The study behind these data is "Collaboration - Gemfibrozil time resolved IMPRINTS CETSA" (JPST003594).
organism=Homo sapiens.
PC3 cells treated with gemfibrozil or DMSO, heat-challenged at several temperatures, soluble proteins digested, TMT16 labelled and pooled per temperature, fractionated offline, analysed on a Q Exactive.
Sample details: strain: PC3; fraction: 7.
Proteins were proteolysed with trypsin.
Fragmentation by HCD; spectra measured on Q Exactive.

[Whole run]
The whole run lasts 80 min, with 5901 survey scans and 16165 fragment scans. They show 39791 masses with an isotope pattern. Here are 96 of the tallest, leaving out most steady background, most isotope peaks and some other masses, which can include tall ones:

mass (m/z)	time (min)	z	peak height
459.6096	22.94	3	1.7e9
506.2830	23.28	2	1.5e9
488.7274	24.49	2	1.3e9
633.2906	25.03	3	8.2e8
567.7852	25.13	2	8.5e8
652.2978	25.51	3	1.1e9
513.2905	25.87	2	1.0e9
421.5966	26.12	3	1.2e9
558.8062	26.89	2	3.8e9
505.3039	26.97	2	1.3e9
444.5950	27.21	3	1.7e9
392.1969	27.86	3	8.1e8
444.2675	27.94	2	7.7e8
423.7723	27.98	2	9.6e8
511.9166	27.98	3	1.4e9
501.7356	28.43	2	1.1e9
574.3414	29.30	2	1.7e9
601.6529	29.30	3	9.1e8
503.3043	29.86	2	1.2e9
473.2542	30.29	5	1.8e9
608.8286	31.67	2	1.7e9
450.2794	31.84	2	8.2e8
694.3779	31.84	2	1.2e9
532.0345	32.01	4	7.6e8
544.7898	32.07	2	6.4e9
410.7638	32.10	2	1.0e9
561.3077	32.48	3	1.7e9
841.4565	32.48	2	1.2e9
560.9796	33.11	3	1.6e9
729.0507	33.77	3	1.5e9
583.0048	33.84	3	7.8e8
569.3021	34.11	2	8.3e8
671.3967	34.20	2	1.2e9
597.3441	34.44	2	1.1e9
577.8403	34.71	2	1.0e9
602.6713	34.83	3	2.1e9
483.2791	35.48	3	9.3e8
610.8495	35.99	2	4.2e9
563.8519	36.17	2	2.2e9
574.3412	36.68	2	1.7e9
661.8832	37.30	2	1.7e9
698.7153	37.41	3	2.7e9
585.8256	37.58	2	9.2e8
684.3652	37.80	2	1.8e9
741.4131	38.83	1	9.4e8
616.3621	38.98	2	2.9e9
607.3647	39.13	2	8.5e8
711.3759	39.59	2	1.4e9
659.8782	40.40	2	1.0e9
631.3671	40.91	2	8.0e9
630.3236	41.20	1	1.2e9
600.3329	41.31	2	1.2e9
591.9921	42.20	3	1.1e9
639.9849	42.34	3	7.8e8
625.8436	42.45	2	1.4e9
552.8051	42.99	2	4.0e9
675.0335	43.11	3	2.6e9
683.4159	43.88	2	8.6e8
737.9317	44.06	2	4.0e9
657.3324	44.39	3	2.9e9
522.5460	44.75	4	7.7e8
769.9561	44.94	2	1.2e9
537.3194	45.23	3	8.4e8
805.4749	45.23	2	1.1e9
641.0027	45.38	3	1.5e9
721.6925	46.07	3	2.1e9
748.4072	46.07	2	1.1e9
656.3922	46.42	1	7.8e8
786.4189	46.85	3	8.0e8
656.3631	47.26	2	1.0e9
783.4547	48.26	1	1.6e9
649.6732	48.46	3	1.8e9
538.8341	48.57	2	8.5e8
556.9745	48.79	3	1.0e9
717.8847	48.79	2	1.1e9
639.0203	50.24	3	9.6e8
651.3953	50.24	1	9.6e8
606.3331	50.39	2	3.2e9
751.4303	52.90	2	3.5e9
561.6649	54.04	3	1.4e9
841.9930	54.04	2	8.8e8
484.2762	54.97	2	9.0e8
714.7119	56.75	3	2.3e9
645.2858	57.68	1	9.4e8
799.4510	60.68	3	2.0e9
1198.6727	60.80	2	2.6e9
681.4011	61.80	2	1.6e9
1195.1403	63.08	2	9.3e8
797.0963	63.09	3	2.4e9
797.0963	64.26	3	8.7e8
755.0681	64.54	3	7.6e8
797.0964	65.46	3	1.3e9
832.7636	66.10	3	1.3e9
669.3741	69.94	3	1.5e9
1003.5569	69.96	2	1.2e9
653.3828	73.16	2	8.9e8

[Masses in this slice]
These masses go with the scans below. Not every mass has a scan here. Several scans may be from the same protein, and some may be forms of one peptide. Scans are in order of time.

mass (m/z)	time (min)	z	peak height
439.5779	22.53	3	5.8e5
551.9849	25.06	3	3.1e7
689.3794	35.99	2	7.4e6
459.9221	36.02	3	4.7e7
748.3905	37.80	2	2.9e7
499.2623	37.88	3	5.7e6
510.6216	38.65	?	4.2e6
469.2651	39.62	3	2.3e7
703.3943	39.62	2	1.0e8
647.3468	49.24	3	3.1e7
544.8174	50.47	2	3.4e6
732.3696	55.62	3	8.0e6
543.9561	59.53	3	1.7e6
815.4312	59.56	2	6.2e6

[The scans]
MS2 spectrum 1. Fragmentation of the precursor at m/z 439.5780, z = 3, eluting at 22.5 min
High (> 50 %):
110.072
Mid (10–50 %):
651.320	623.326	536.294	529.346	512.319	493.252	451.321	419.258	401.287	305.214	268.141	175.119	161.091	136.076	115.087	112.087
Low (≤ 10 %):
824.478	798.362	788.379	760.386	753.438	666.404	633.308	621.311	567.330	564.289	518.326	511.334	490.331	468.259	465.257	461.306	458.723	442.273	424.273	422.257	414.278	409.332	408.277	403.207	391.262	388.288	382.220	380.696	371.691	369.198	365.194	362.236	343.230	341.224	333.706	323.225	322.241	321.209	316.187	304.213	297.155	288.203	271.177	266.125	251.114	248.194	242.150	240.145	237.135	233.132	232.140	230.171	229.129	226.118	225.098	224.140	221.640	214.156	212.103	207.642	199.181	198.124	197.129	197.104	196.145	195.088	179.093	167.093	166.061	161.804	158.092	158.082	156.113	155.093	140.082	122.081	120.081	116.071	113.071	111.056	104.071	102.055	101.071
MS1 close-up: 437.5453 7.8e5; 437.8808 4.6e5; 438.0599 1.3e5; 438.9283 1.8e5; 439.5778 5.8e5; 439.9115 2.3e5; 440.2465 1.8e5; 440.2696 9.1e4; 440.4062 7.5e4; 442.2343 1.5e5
Peak labels: 175.12 = y1, 529.35 = y5, 666.40 = y6, 333.71 = y6²⁺, 753.44 = y7, 824.48 = y8, 266.13 = b2, 536.29 = b10²⁺, 158.09 = y1-NH3, 229.13 = y2-NH3, 512.32 = y5-NH3, 101.07 = a1, 242.15 = int(GLA), 110.07 = imm. H, 112.09 = imm. R-NH3
Sequence: QHARASHLGLAR
Estimated probability: 0.90

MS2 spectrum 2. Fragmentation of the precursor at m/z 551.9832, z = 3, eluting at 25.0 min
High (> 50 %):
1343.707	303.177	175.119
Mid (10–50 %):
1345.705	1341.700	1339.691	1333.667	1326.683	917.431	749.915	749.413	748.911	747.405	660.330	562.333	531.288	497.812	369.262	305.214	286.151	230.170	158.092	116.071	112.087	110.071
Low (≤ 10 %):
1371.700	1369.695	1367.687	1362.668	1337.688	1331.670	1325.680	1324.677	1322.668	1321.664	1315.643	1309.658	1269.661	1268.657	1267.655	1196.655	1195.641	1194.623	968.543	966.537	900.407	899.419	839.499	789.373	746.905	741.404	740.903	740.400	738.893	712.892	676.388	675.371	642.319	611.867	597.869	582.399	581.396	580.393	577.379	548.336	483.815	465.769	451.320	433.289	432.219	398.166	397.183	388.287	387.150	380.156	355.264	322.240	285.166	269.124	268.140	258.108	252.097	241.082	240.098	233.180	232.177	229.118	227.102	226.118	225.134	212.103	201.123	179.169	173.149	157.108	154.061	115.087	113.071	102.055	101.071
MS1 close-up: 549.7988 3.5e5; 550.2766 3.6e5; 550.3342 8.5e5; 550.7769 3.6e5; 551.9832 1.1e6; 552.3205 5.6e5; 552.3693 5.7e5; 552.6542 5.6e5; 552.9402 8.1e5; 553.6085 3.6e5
Peak labels: 175.12 = y1, 303.18 = y2, 432.22 = y3, 531.29 = y4, 660.33 = y5, 789.37 = y6, 917.43 = y7, 369.26 = b1²⁺, 433.29 = b2²⁺, 497.81 = b3²⁺, 562.33 = b4²⁺, 611.87 = b5²⁺, 676.39 = b6²⁺, 157.11 = y1-H2O, 158.09 = y1-NH3, 285.17 = y2-H2O, 286.15 = y2-NH3, 642.32 = y5-H2O, 899.42 = y7-H2O, 900.41 = y7-NH3, 387.15 = int(QEE), 101.07 = imm. Q, 102.06 = imm. E, 112.09 = imm. R-NH3, 305.21 = tag ion
Sequence: [TMTpro]-K[TMTpro]QEEVEQR
Estimated probability: 0.99

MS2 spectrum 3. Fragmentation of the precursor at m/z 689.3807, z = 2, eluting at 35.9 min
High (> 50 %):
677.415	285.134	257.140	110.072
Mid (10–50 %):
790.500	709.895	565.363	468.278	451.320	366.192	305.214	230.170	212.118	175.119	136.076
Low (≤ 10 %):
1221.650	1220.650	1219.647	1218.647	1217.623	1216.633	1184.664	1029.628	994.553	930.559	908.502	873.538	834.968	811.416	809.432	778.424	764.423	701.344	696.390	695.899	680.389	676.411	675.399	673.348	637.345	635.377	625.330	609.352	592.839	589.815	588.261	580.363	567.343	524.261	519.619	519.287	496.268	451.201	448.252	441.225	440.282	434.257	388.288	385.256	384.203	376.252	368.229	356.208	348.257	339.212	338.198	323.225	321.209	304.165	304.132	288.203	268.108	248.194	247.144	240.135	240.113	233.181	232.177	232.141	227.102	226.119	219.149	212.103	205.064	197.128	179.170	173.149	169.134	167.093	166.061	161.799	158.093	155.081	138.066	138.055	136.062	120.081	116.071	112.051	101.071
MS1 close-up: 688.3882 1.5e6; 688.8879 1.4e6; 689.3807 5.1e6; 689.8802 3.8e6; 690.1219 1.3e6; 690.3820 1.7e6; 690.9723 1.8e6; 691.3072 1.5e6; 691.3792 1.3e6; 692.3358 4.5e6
Peak labels: 451.32 = y1, 580.36 = y2, 677.42 = y3, 790.50 = y4, 994.55 = y6, 285.13 = b2, 384.20 = b3, 441.23 = b4, 588.26 = b5, 701.34 = b6, 873.54 = y5-CH4SO, 930.56 = y6-CH4SO, 1029.63 = y7-CH4SO, 366.19 = b3-H2O, 524.26 = b5-CH4SO, 637.35 = b6-CH4SO, 257.14 = a2, 356.21 = a3, 673.35 = a6, 205.06 = int(GM[Oxidation]), 219.15 = int(FV-CO), 227.10 = int(PE), 247.14 = int(FV), 304.13 = int(VGM[Oxidation]), 304.17 = int(FVG), 451.20 = int(FVGM[Oxidation]), 110.07 = imm. H, 120.08 = imm. F, 305.21 = tag ion
Sequence: HFVGM[Oxidation]LPEK[TMTpro]
Estimated probability: 0.99

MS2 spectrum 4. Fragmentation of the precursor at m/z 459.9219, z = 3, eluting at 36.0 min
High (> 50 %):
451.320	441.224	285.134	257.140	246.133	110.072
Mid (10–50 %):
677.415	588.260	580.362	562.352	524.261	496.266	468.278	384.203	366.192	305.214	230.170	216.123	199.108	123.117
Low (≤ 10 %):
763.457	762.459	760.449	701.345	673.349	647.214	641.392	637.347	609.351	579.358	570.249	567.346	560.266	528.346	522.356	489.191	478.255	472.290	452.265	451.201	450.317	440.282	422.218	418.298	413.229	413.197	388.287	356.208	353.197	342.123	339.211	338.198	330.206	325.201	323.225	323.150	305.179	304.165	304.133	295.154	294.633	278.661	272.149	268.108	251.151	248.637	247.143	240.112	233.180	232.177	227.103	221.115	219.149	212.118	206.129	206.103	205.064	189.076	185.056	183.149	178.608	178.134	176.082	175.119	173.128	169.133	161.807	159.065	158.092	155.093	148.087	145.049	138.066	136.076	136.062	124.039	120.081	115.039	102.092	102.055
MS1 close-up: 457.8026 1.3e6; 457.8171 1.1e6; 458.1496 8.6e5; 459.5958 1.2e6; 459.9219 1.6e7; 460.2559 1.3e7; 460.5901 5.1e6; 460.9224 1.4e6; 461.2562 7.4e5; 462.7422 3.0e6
The same neutral mass as scan 3, in a different charge state and at about the same time. Shared peaks include that scan's b2, b3, b4, b5, b6, y1, y2 and y3.
Peak labels: 451.32 = y1, 580.36 = y2, 677.42 = y3, 339.21 = y3²⁺, 285.13 = b2, 384.20 = b3, 441.22 = b4, 221.12 = b4²⁺, 588.26 = b5, 294.63 = b5²⁺, 701.35 = b6, 562.35 = y2-H2O, 330.21 = y3-H2O²⁺, 366.19 = b3-H2O, 524.26 = b5-CH4SO, 570.25 = b5-H2O, 637.35 = b6-CH4SO, 257.14 = a2, 356.21 = a3, 413.23 = a4, 560.27 = a5, 673.35 = a6, 199.11 = int(PE-CO), 205.06 = int(GM[Oxidation]), 219.15 = int(FV-CO), 227.10 = int(PE), 247.14 = int(FV), 304.13 = int(VGM[Oxidation]), 304.17 = int(FVG), 451.20 = int(FVGM[Oxidation]), 102.06 = imm. E, 110.07 = imm. H, 120.08 = imm. F, 305.21 = tag ion
Sequence: HFVGM[Oxidation]LPEK[TMTpro]
Estimated probability: 0.99

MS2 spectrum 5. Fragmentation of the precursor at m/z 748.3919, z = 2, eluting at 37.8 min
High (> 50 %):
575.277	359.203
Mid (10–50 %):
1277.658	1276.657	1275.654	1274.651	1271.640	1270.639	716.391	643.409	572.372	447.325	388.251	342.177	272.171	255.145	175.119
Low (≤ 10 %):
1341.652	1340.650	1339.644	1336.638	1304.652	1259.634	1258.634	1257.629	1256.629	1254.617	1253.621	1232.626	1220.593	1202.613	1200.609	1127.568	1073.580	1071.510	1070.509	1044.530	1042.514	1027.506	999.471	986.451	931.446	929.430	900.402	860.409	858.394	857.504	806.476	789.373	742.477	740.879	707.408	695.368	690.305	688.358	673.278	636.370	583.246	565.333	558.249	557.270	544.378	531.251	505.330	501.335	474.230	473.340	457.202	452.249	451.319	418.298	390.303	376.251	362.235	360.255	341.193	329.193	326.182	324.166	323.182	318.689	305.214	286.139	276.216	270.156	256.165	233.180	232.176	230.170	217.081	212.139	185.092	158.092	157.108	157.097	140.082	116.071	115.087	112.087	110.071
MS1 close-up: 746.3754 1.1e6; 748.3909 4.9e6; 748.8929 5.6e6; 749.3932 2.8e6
Peak labels: 175.12 = y1, 272.17 = y2, 359.20 = y3, 474.23 = y4, 575.28 = y5, 690.31 = y6, 789.37 = y7, 860.41 = y8, 931.45 = y9, 1044.53 = y10, 452.25 = b1, 565.33 = b2, 636.37 = b3, 707.41 = b4, 806.48 = b5, 157.11 = y1-H2O, 158.09 = y1-NH3, 255.15 = y2-NH3, 341.19 = y3-H2O, 342.18 = y3-NH3, 457.20 = y4-NH3, 557.27 = y5-H2O, 558.25 = y5-NH3, 673.28 = y6-NH3, 1027.51 = y10-NH3, 501.34 = b2-CH4SO, 572.37 = b3-CH4SO, 643.41 = b4-CH4SO, 742.48 = b5-CH4SO, 857.50 = b6-CH4SO, 1073.58 = b8-CH4SO, 716.39 = prec-CH4SO²⁺, 157.10 = int(SP-CO), 185.09 = int(SP), 217.08 = int(DT), 256.17 = int(IAA), 286.14 = int(AVD), 112.09 = imm. R-NH3, 305.21 = tag ion
Sequence: [TMTpro]-M[Oxidation]IAAVDTDSPR
Estimated probability: 0.99

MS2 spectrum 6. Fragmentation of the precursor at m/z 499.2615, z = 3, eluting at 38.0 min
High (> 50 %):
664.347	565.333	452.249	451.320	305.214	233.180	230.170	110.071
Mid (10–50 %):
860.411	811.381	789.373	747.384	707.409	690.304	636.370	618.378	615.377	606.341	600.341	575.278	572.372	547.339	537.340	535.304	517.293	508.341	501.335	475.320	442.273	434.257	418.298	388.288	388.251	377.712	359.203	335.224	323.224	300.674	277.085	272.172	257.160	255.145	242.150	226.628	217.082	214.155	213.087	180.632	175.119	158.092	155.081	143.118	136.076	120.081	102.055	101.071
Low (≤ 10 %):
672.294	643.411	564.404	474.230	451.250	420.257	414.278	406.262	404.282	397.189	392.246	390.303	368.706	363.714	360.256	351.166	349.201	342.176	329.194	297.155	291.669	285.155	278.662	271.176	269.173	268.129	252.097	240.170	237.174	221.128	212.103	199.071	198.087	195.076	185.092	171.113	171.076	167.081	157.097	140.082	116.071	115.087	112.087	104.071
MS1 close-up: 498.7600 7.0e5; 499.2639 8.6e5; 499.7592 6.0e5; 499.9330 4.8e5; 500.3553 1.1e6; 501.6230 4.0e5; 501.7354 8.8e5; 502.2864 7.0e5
The same neutral mass as scan 5, in a different charge state and at about the same time. Recurring here: that scan's y1, y2, y3, y4, y5, y6, y7 and y8.
Peak labels: 175.12 = y1, 272.17 = y2, 359.20 = y3, 474.23 = y4, 575.28 = y5, 690.30 = y6, 789.37 = y7, 860.41 = y8, 452.25 = b1, 565.33 = b2, 636.37 = b3, 707.41 = b4, 158.09 = y1-NH3, 255.15 = y2-NH3, 342.18 = y3-NH3, 672.29 = y6-H2O, 501.34 = b2-CH4SO, 572.37 = b3-CH4SO, 643.41 = b4-CH4SO, 537.34 = a2, 242.15 = int(AAV), 112.09 = imm. R-NH3, 305.21 = tag ion
Sequence: [TMTpro]-M[Oxidation]IAAVDTDSPR
Estimated probability: 0.99

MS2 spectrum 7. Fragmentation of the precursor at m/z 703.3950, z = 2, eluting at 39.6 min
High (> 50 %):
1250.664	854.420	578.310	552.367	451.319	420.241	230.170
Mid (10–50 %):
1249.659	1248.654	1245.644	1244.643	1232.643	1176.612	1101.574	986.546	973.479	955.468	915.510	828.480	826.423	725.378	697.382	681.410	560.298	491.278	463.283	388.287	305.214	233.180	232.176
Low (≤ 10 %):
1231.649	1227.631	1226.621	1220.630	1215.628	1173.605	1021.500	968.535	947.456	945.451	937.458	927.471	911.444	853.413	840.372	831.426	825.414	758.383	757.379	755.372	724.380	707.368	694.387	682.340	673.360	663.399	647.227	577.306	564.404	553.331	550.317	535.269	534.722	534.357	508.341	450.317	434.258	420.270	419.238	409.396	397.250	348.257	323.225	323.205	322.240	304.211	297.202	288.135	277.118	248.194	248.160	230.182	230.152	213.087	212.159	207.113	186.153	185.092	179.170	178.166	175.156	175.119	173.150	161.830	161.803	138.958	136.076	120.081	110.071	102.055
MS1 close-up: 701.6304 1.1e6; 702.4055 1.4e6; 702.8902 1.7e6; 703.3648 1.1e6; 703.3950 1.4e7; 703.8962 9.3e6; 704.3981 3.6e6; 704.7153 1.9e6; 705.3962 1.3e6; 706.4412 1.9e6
Peak labels: 451.32 = y1, 552.37 = y2, 681.41 = y3, 828.48 = y4, 915.51 = y5, 986.55 = y6, 420.24 = b1, 491.28 = b2, 578.31 = b3, 725.38 = b4, 854.42 = b5, 955.47 = b6, 534.36 = y2-H2O, 663.40 = y3-H2O, 968.54 = y6-H2O, 560.30 = b3-H2O, 707.37 = b4-H2O, 937.46 = b6-H2O, 463.28 = a2, 550.32 = a3, 697.38 = a4, 826.42 = a5, 927.47 = a6, 694.39 = prec-H2O²⁺, 277.12 = int(FE), 102.06 = imm. E, 120.08 = imm. F, 305.21 = tag ion
Sequence: [TMTpro]-DASFETK[TMTpro]
Estimated probability: 0.99

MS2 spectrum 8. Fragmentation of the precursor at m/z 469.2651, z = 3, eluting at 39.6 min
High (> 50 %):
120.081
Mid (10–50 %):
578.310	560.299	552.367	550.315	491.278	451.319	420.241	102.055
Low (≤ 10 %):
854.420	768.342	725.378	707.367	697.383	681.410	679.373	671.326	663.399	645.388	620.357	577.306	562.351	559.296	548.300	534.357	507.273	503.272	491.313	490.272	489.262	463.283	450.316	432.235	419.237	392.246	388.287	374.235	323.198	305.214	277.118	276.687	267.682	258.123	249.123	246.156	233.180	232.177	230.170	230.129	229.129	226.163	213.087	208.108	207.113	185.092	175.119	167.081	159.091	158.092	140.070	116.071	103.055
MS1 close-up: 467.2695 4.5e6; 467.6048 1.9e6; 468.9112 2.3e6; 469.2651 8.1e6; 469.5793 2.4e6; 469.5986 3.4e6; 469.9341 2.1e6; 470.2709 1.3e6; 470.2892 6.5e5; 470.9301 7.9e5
Same neutral mass as scan 7, at another charge and at about the same time. Shared peaks include scan 7's b1, b2, b3, b4, b5, y1, y2 and y3.
Peak labels: 451.32 = y1, 226.16 = y1²⁺, 552.37 = y2, 276.69 = y2²⁺, 681.41 = y3, 420.24 = b1, 491.28 = b2, 578.31 = b3, 725.38 = b4, 854.42 = b5, 534.36 = y2-H2O, 267.68 = y2-H2O²⁺, 663.40 = y3-H2O, 560.30 = b3-H2O, 707.37 = b4-H2O, 392.25 = a1, 463.28 = a2, 550.32 = a3, 697.38 = a4, 249.12 = int(FE-CO), 277.12 = int(FE), 102.06 = imm. E, 120.08 = imm. F, 305.21 = tag ion
Sequence: [TMTpro]-DASFETK[TMTpro]
Estimated probability: 0.99

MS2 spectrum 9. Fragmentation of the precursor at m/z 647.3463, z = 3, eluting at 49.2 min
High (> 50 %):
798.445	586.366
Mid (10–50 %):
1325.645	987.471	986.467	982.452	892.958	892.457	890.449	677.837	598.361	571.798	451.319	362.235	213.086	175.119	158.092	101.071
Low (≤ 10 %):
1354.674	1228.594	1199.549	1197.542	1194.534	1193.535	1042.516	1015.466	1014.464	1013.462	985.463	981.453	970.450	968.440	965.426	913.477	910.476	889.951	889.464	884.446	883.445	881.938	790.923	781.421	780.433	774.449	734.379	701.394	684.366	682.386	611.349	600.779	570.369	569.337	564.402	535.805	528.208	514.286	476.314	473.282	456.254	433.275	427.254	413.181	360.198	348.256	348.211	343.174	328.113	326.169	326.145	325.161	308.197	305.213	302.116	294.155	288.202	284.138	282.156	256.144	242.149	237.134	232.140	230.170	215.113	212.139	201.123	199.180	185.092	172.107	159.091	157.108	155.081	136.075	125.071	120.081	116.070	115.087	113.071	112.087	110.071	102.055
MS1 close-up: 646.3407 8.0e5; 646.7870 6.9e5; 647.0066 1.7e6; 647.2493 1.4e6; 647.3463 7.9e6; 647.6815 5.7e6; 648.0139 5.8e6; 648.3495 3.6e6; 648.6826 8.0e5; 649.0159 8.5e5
Peak labels: 175.12 = y1, 232.14 = y2, 360.20 = y3, 473.28 = y4, 586.37 = y5, 701.39 = y6, 798.45 = y7, 913.48 = y8, 1042.52 = y9, 1228.59 = y10, 1325.65 = y11, 362.24 = b1, 308.20 = b3²⁺, 514.29 = b6²⁺, 571.80 = b7²⁺, 1354.67 = b9, 677.84 = b9²⁺, 734.38 = b10²⁺, 790.92 = b11²⁺, 157.11 = y1-H2O, 158.09 = y1-NH3, 215.11 = y2-NH3, 343.17 = y3-NH3, 456.25 = y4-NH3, 569.34 = y5-NH3, 684.37 = y6-NH3, 780.43 = y7-H2O, 781.42 = y7-NH3, 598.36 = b3-NH3, 348.21 = b4-NH3²⁺, 185.09 = int(DP-CO), 213.09 = int(DP), 242.15 = int(LQ), 256.14 = int(PW-CO), 284.14 = int(PW), 326.17 = int(PDL), 328.11 = int(DPD), 413.18 = int(PWE), 528.21 = int(PWED), 101.07 = imm. Q, 102.06 = imm. E, 112.09 = imm. R-NH3, 159.09 = imm. W, 305.21 = tag ion
Sequence: [TMTpro]-GPRPWEDPDLLQGR
Estimated probability: 0.99

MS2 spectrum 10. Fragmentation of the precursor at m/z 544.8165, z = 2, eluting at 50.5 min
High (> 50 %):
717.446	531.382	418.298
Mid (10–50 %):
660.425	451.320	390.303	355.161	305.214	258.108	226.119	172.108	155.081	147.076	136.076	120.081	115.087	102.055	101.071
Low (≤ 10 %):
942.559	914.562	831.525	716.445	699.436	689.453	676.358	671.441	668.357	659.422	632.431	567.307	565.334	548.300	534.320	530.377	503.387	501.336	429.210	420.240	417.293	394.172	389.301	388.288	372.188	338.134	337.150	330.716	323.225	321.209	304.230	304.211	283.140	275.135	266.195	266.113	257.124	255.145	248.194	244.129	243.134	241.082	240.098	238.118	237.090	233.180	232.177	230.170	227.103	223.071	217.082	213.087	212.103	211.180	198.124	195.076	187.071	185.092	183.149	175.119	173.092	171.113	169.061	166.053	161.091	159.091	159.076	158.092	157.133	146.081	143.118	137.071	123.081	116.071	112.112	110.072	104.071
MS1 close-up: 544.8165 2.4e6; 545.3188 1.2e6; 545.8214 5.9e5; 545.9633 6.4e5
Peak labels: 147.08 = y1, 275.14 = y2, 372.19 = y3, 429.21 = y4, 418.30 = b1, 531.38 = b2, 660.43 = b3, 717.45 = b4, 942.56 = b6, 257.12 = y2-H2O, 258.11 = y2-NH3, 355.16 = y3-NH3, 699.44 = b4-H2O, 390.30 = a1, 503.39 = a2, 632.43 = a3, 689.45 = a4, 914.56 = a6, 155.08 = int(GP), 159.08 = int(EG-CO), 169.06 = int(EG-H2O), 187.07 = int(EG), 198.12 = int(PQ-CO), 226.12 = int(PQ), 243.13 = int(LE), 283.14 = int(GPQ), 101.07 = imm. Q, 102.06 = imm. E, 305.21 = tag ion
Sequence: [TMTpro]-ILEGPQQ
Estimated probability: 0.98

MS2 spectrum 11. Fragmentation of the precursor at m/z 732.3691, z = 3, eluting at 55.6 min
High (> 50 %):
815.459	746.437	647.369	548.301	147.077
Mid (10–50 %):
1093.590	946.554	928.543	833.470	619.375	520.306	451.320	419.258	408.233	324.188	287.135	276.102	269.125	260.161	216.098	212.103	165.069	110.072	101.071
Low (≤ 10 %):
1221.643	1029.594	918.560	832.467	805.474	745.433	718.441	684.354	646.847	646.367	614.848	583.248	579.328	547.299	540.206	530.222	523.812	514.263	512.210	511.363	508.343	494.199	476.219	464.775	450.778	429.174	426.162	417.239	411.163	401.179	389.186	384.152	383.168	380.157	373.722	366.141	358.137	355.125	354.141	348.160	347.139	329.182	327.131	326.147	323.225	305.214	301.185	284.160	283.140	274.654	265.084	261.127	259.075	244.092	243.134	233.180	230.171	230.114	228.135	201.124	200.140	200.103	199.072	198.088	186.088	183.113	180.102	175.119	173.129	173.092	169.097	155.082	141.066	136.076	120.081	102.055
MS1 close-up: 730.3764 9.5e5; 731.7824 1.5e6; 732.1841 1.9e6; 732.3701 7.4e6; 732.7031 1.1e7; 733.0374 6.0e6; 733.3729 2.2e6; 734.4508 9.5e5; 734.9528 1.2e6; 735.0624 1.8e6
Peak labels: 147.08 = y1, 260.16 = y2, 419.26 = b1, 548.30 = b2, 647.37 = b3, 746.44 = b4, 833.47 = b5, 946.55 = b6, 1093.59 = b7, 1221.64 = b8, 243.13 = y2-NH3, 815.46 = b5-H2O, 928.54 = b6-H2O, 1029.59 = b7-CH4SO, 520.31 = a2, 619.38 = a3, 718.44 = a4, 805.47 = a5, 918.56 = a6, 155.08 = int(AT-H2O), 173.09 = int(AT), 173.13 = int(SL-CO), 183.11 = int(SL-H2O), 186.09 = int(GAG), 198.09 = int(TN-H2O), 200.10 = int(QA), 200.14 = int(NL-CO), 201.12 = int(SL), 212.10 = int(GAT-H2O), 216.10 = int(TN), 228.14 = int(NL), 230.11 = int(GAT), 244.09 = int(AN[Deamidated]G), 261.13 = int(LM[Oxidation]), 269.13 = int(ATN-H2O), 276.10 = int(M[Oxidation]Q), 287.14 = int(ATN), 329.18 = int(TNL), 347.14 = int(M[Oxidation]QA), 348.16 = int(SLM[Oxidation]), 389.19 = int(LM[Oxidation]Q), 476.22 = int(SLM[Oxidation]Q), 101.07 = imm. Q, 102.06 = imm. E, 305.21 = tag ion
Sequence: [TMTpro]-NEVVSLM[Oxidation]QAN[Deamidated]GAGGATNLQ
Estimated probability: 0.75
Competing matches: [TMTpro]-NEVVSLM[Oxidation]QANGAGGATN[Deamidated]LQ [0.15]

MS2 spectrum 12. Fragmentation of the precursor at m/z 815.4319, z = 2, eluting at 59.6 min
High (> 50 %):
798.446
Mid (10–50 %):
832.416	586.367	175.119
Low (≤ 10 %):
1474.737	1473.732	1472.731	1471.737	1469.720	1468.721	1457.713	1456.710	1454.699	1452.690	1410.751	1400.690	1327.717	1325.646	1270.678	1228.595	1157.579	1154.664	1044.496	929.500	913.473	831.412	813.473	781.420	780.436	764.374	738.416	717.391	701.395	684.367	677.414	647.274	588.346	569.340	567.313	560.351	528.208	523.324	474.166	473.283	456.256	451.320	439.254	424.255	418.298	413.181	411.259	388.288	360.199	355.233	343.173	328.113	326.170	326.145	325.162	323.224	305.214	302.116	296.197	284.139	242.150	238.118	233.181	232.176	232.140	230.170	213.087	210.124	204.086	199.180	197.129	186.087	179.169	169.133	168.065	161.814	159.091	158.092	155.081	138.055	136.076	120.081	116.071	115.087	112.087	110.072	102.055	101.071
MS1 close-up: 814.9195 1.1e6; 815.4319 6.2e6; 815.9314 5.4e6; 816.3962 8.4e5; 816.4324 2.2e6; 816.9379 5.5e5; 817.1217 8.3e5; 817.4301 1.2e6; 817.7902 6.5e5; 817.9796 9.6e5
Relative to scan 9, this peptide measures about 310.17 Da lighter. The peaks in common include scan 9's y2, y3, y4, y5, y6, y7, y8 and y10. Shifted by that mass: that scan's b9 to 1044.50 (b6 here).
Peak labels: 175.12 = y1, 232.14 = y2, 360.20 = y3, 473.28 = y4, 586.37 = y5, 701.40 = y6, 798.45 = y7, 913.47 = y8, 1228.60 = y10, 588.35 = b2, 717.39 = b3, 832.42 = b4, 1044.50 = b6, 1157.58 = b7, 158.09 = y1-NH3, 343.17 = y3-NH3, 456.26 = y4-NH3, 569.34 = y5-NH3, 684.37 = y6-NH3, 780.44 = y7-H2O, 781.42 = y7-NH3, 560.35 = a2, 186.09 = int(QG), 213.09 = int(DP), 242.15 = int(LQ), 326.17 = int(PDL), 328.11 = int(DPD), 355.23 = int(LLQ), 439.25 = int(PDLL), 528.21 = int(WEDP), 567.31 = int(PDLLQ), 101.07 = imm. Q, 102.06 = imm. E, 112.09 = imm. R-NH3, 159.09 = imm. W, 305.21 = tag ion
Sequence: [TMTpro]-PWEDPDLLQGR
Estimated probability: 0.99

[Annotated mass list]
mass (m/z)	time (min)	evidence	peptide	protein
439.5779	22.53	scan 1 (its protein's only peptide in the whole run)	QHARASHLGLAR	C3 (rests on one peptide)
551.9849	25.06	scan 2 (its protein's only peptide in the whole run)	[TMTpro]-K[TMTpro]QEEVEQR	PYURF (rests on one peptide)
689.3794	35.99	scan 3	HFVGM[Oxidation]LPEK[TMTpro]	DSTN
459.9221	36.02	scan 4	HFVGM[Oxidation]LPEK[TMTpro]	DSTN
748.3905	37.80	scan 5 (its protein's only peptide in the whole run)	[TMTpro]-M[Oxidation]IAAVDTDSPR	BAX (rests on one peptide)
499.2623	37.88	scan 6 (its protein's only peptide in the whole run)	[TMTpro]-M[Oxidation]IAAVDTDSPR	BAX (rests on one peptide)
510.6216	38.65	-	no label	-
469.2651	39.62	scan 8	[TMTpro]-DASFETK[TMTpro]	DSTN
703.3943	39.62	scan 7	[TMTpro]-DASFETK[TMTpro]	DSTN
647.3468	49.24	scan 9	[TMTpro]-GPRPWEDPDLLQGR	COX16
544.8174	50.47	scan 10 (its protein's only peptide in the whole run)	[TMTpro]-ILEGPQQ	POLR1G (rests on one peptide)
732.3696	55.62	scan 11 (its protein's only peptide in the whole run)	[TMTpro]-NEVVSLM[Oxidation]QAN[Deamidated]GAGGATNLQ (uncertain)	CDKN2C (rests on one peptide)
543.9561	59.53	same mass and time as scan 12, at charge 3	[TMTpro]-PWEDPDLLQGR	COX16
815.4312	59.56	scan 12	[TMTpro]-PWEDPDLLQGR	COX16

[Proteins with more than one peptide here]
- Scans 3, 4, 7 and 8: 2 peptides of Destrin (DSTN, P60981). These scans cover residues 70-78 and 86-92 of its 165 residues.
- Scans 9 and 12: 2 peptides of Cytochrome c oxidase assembly protein COX16 homolog, mitochondrial (COX16, Q9P0S2). These scans cover residues 83-96 of its 106 residues.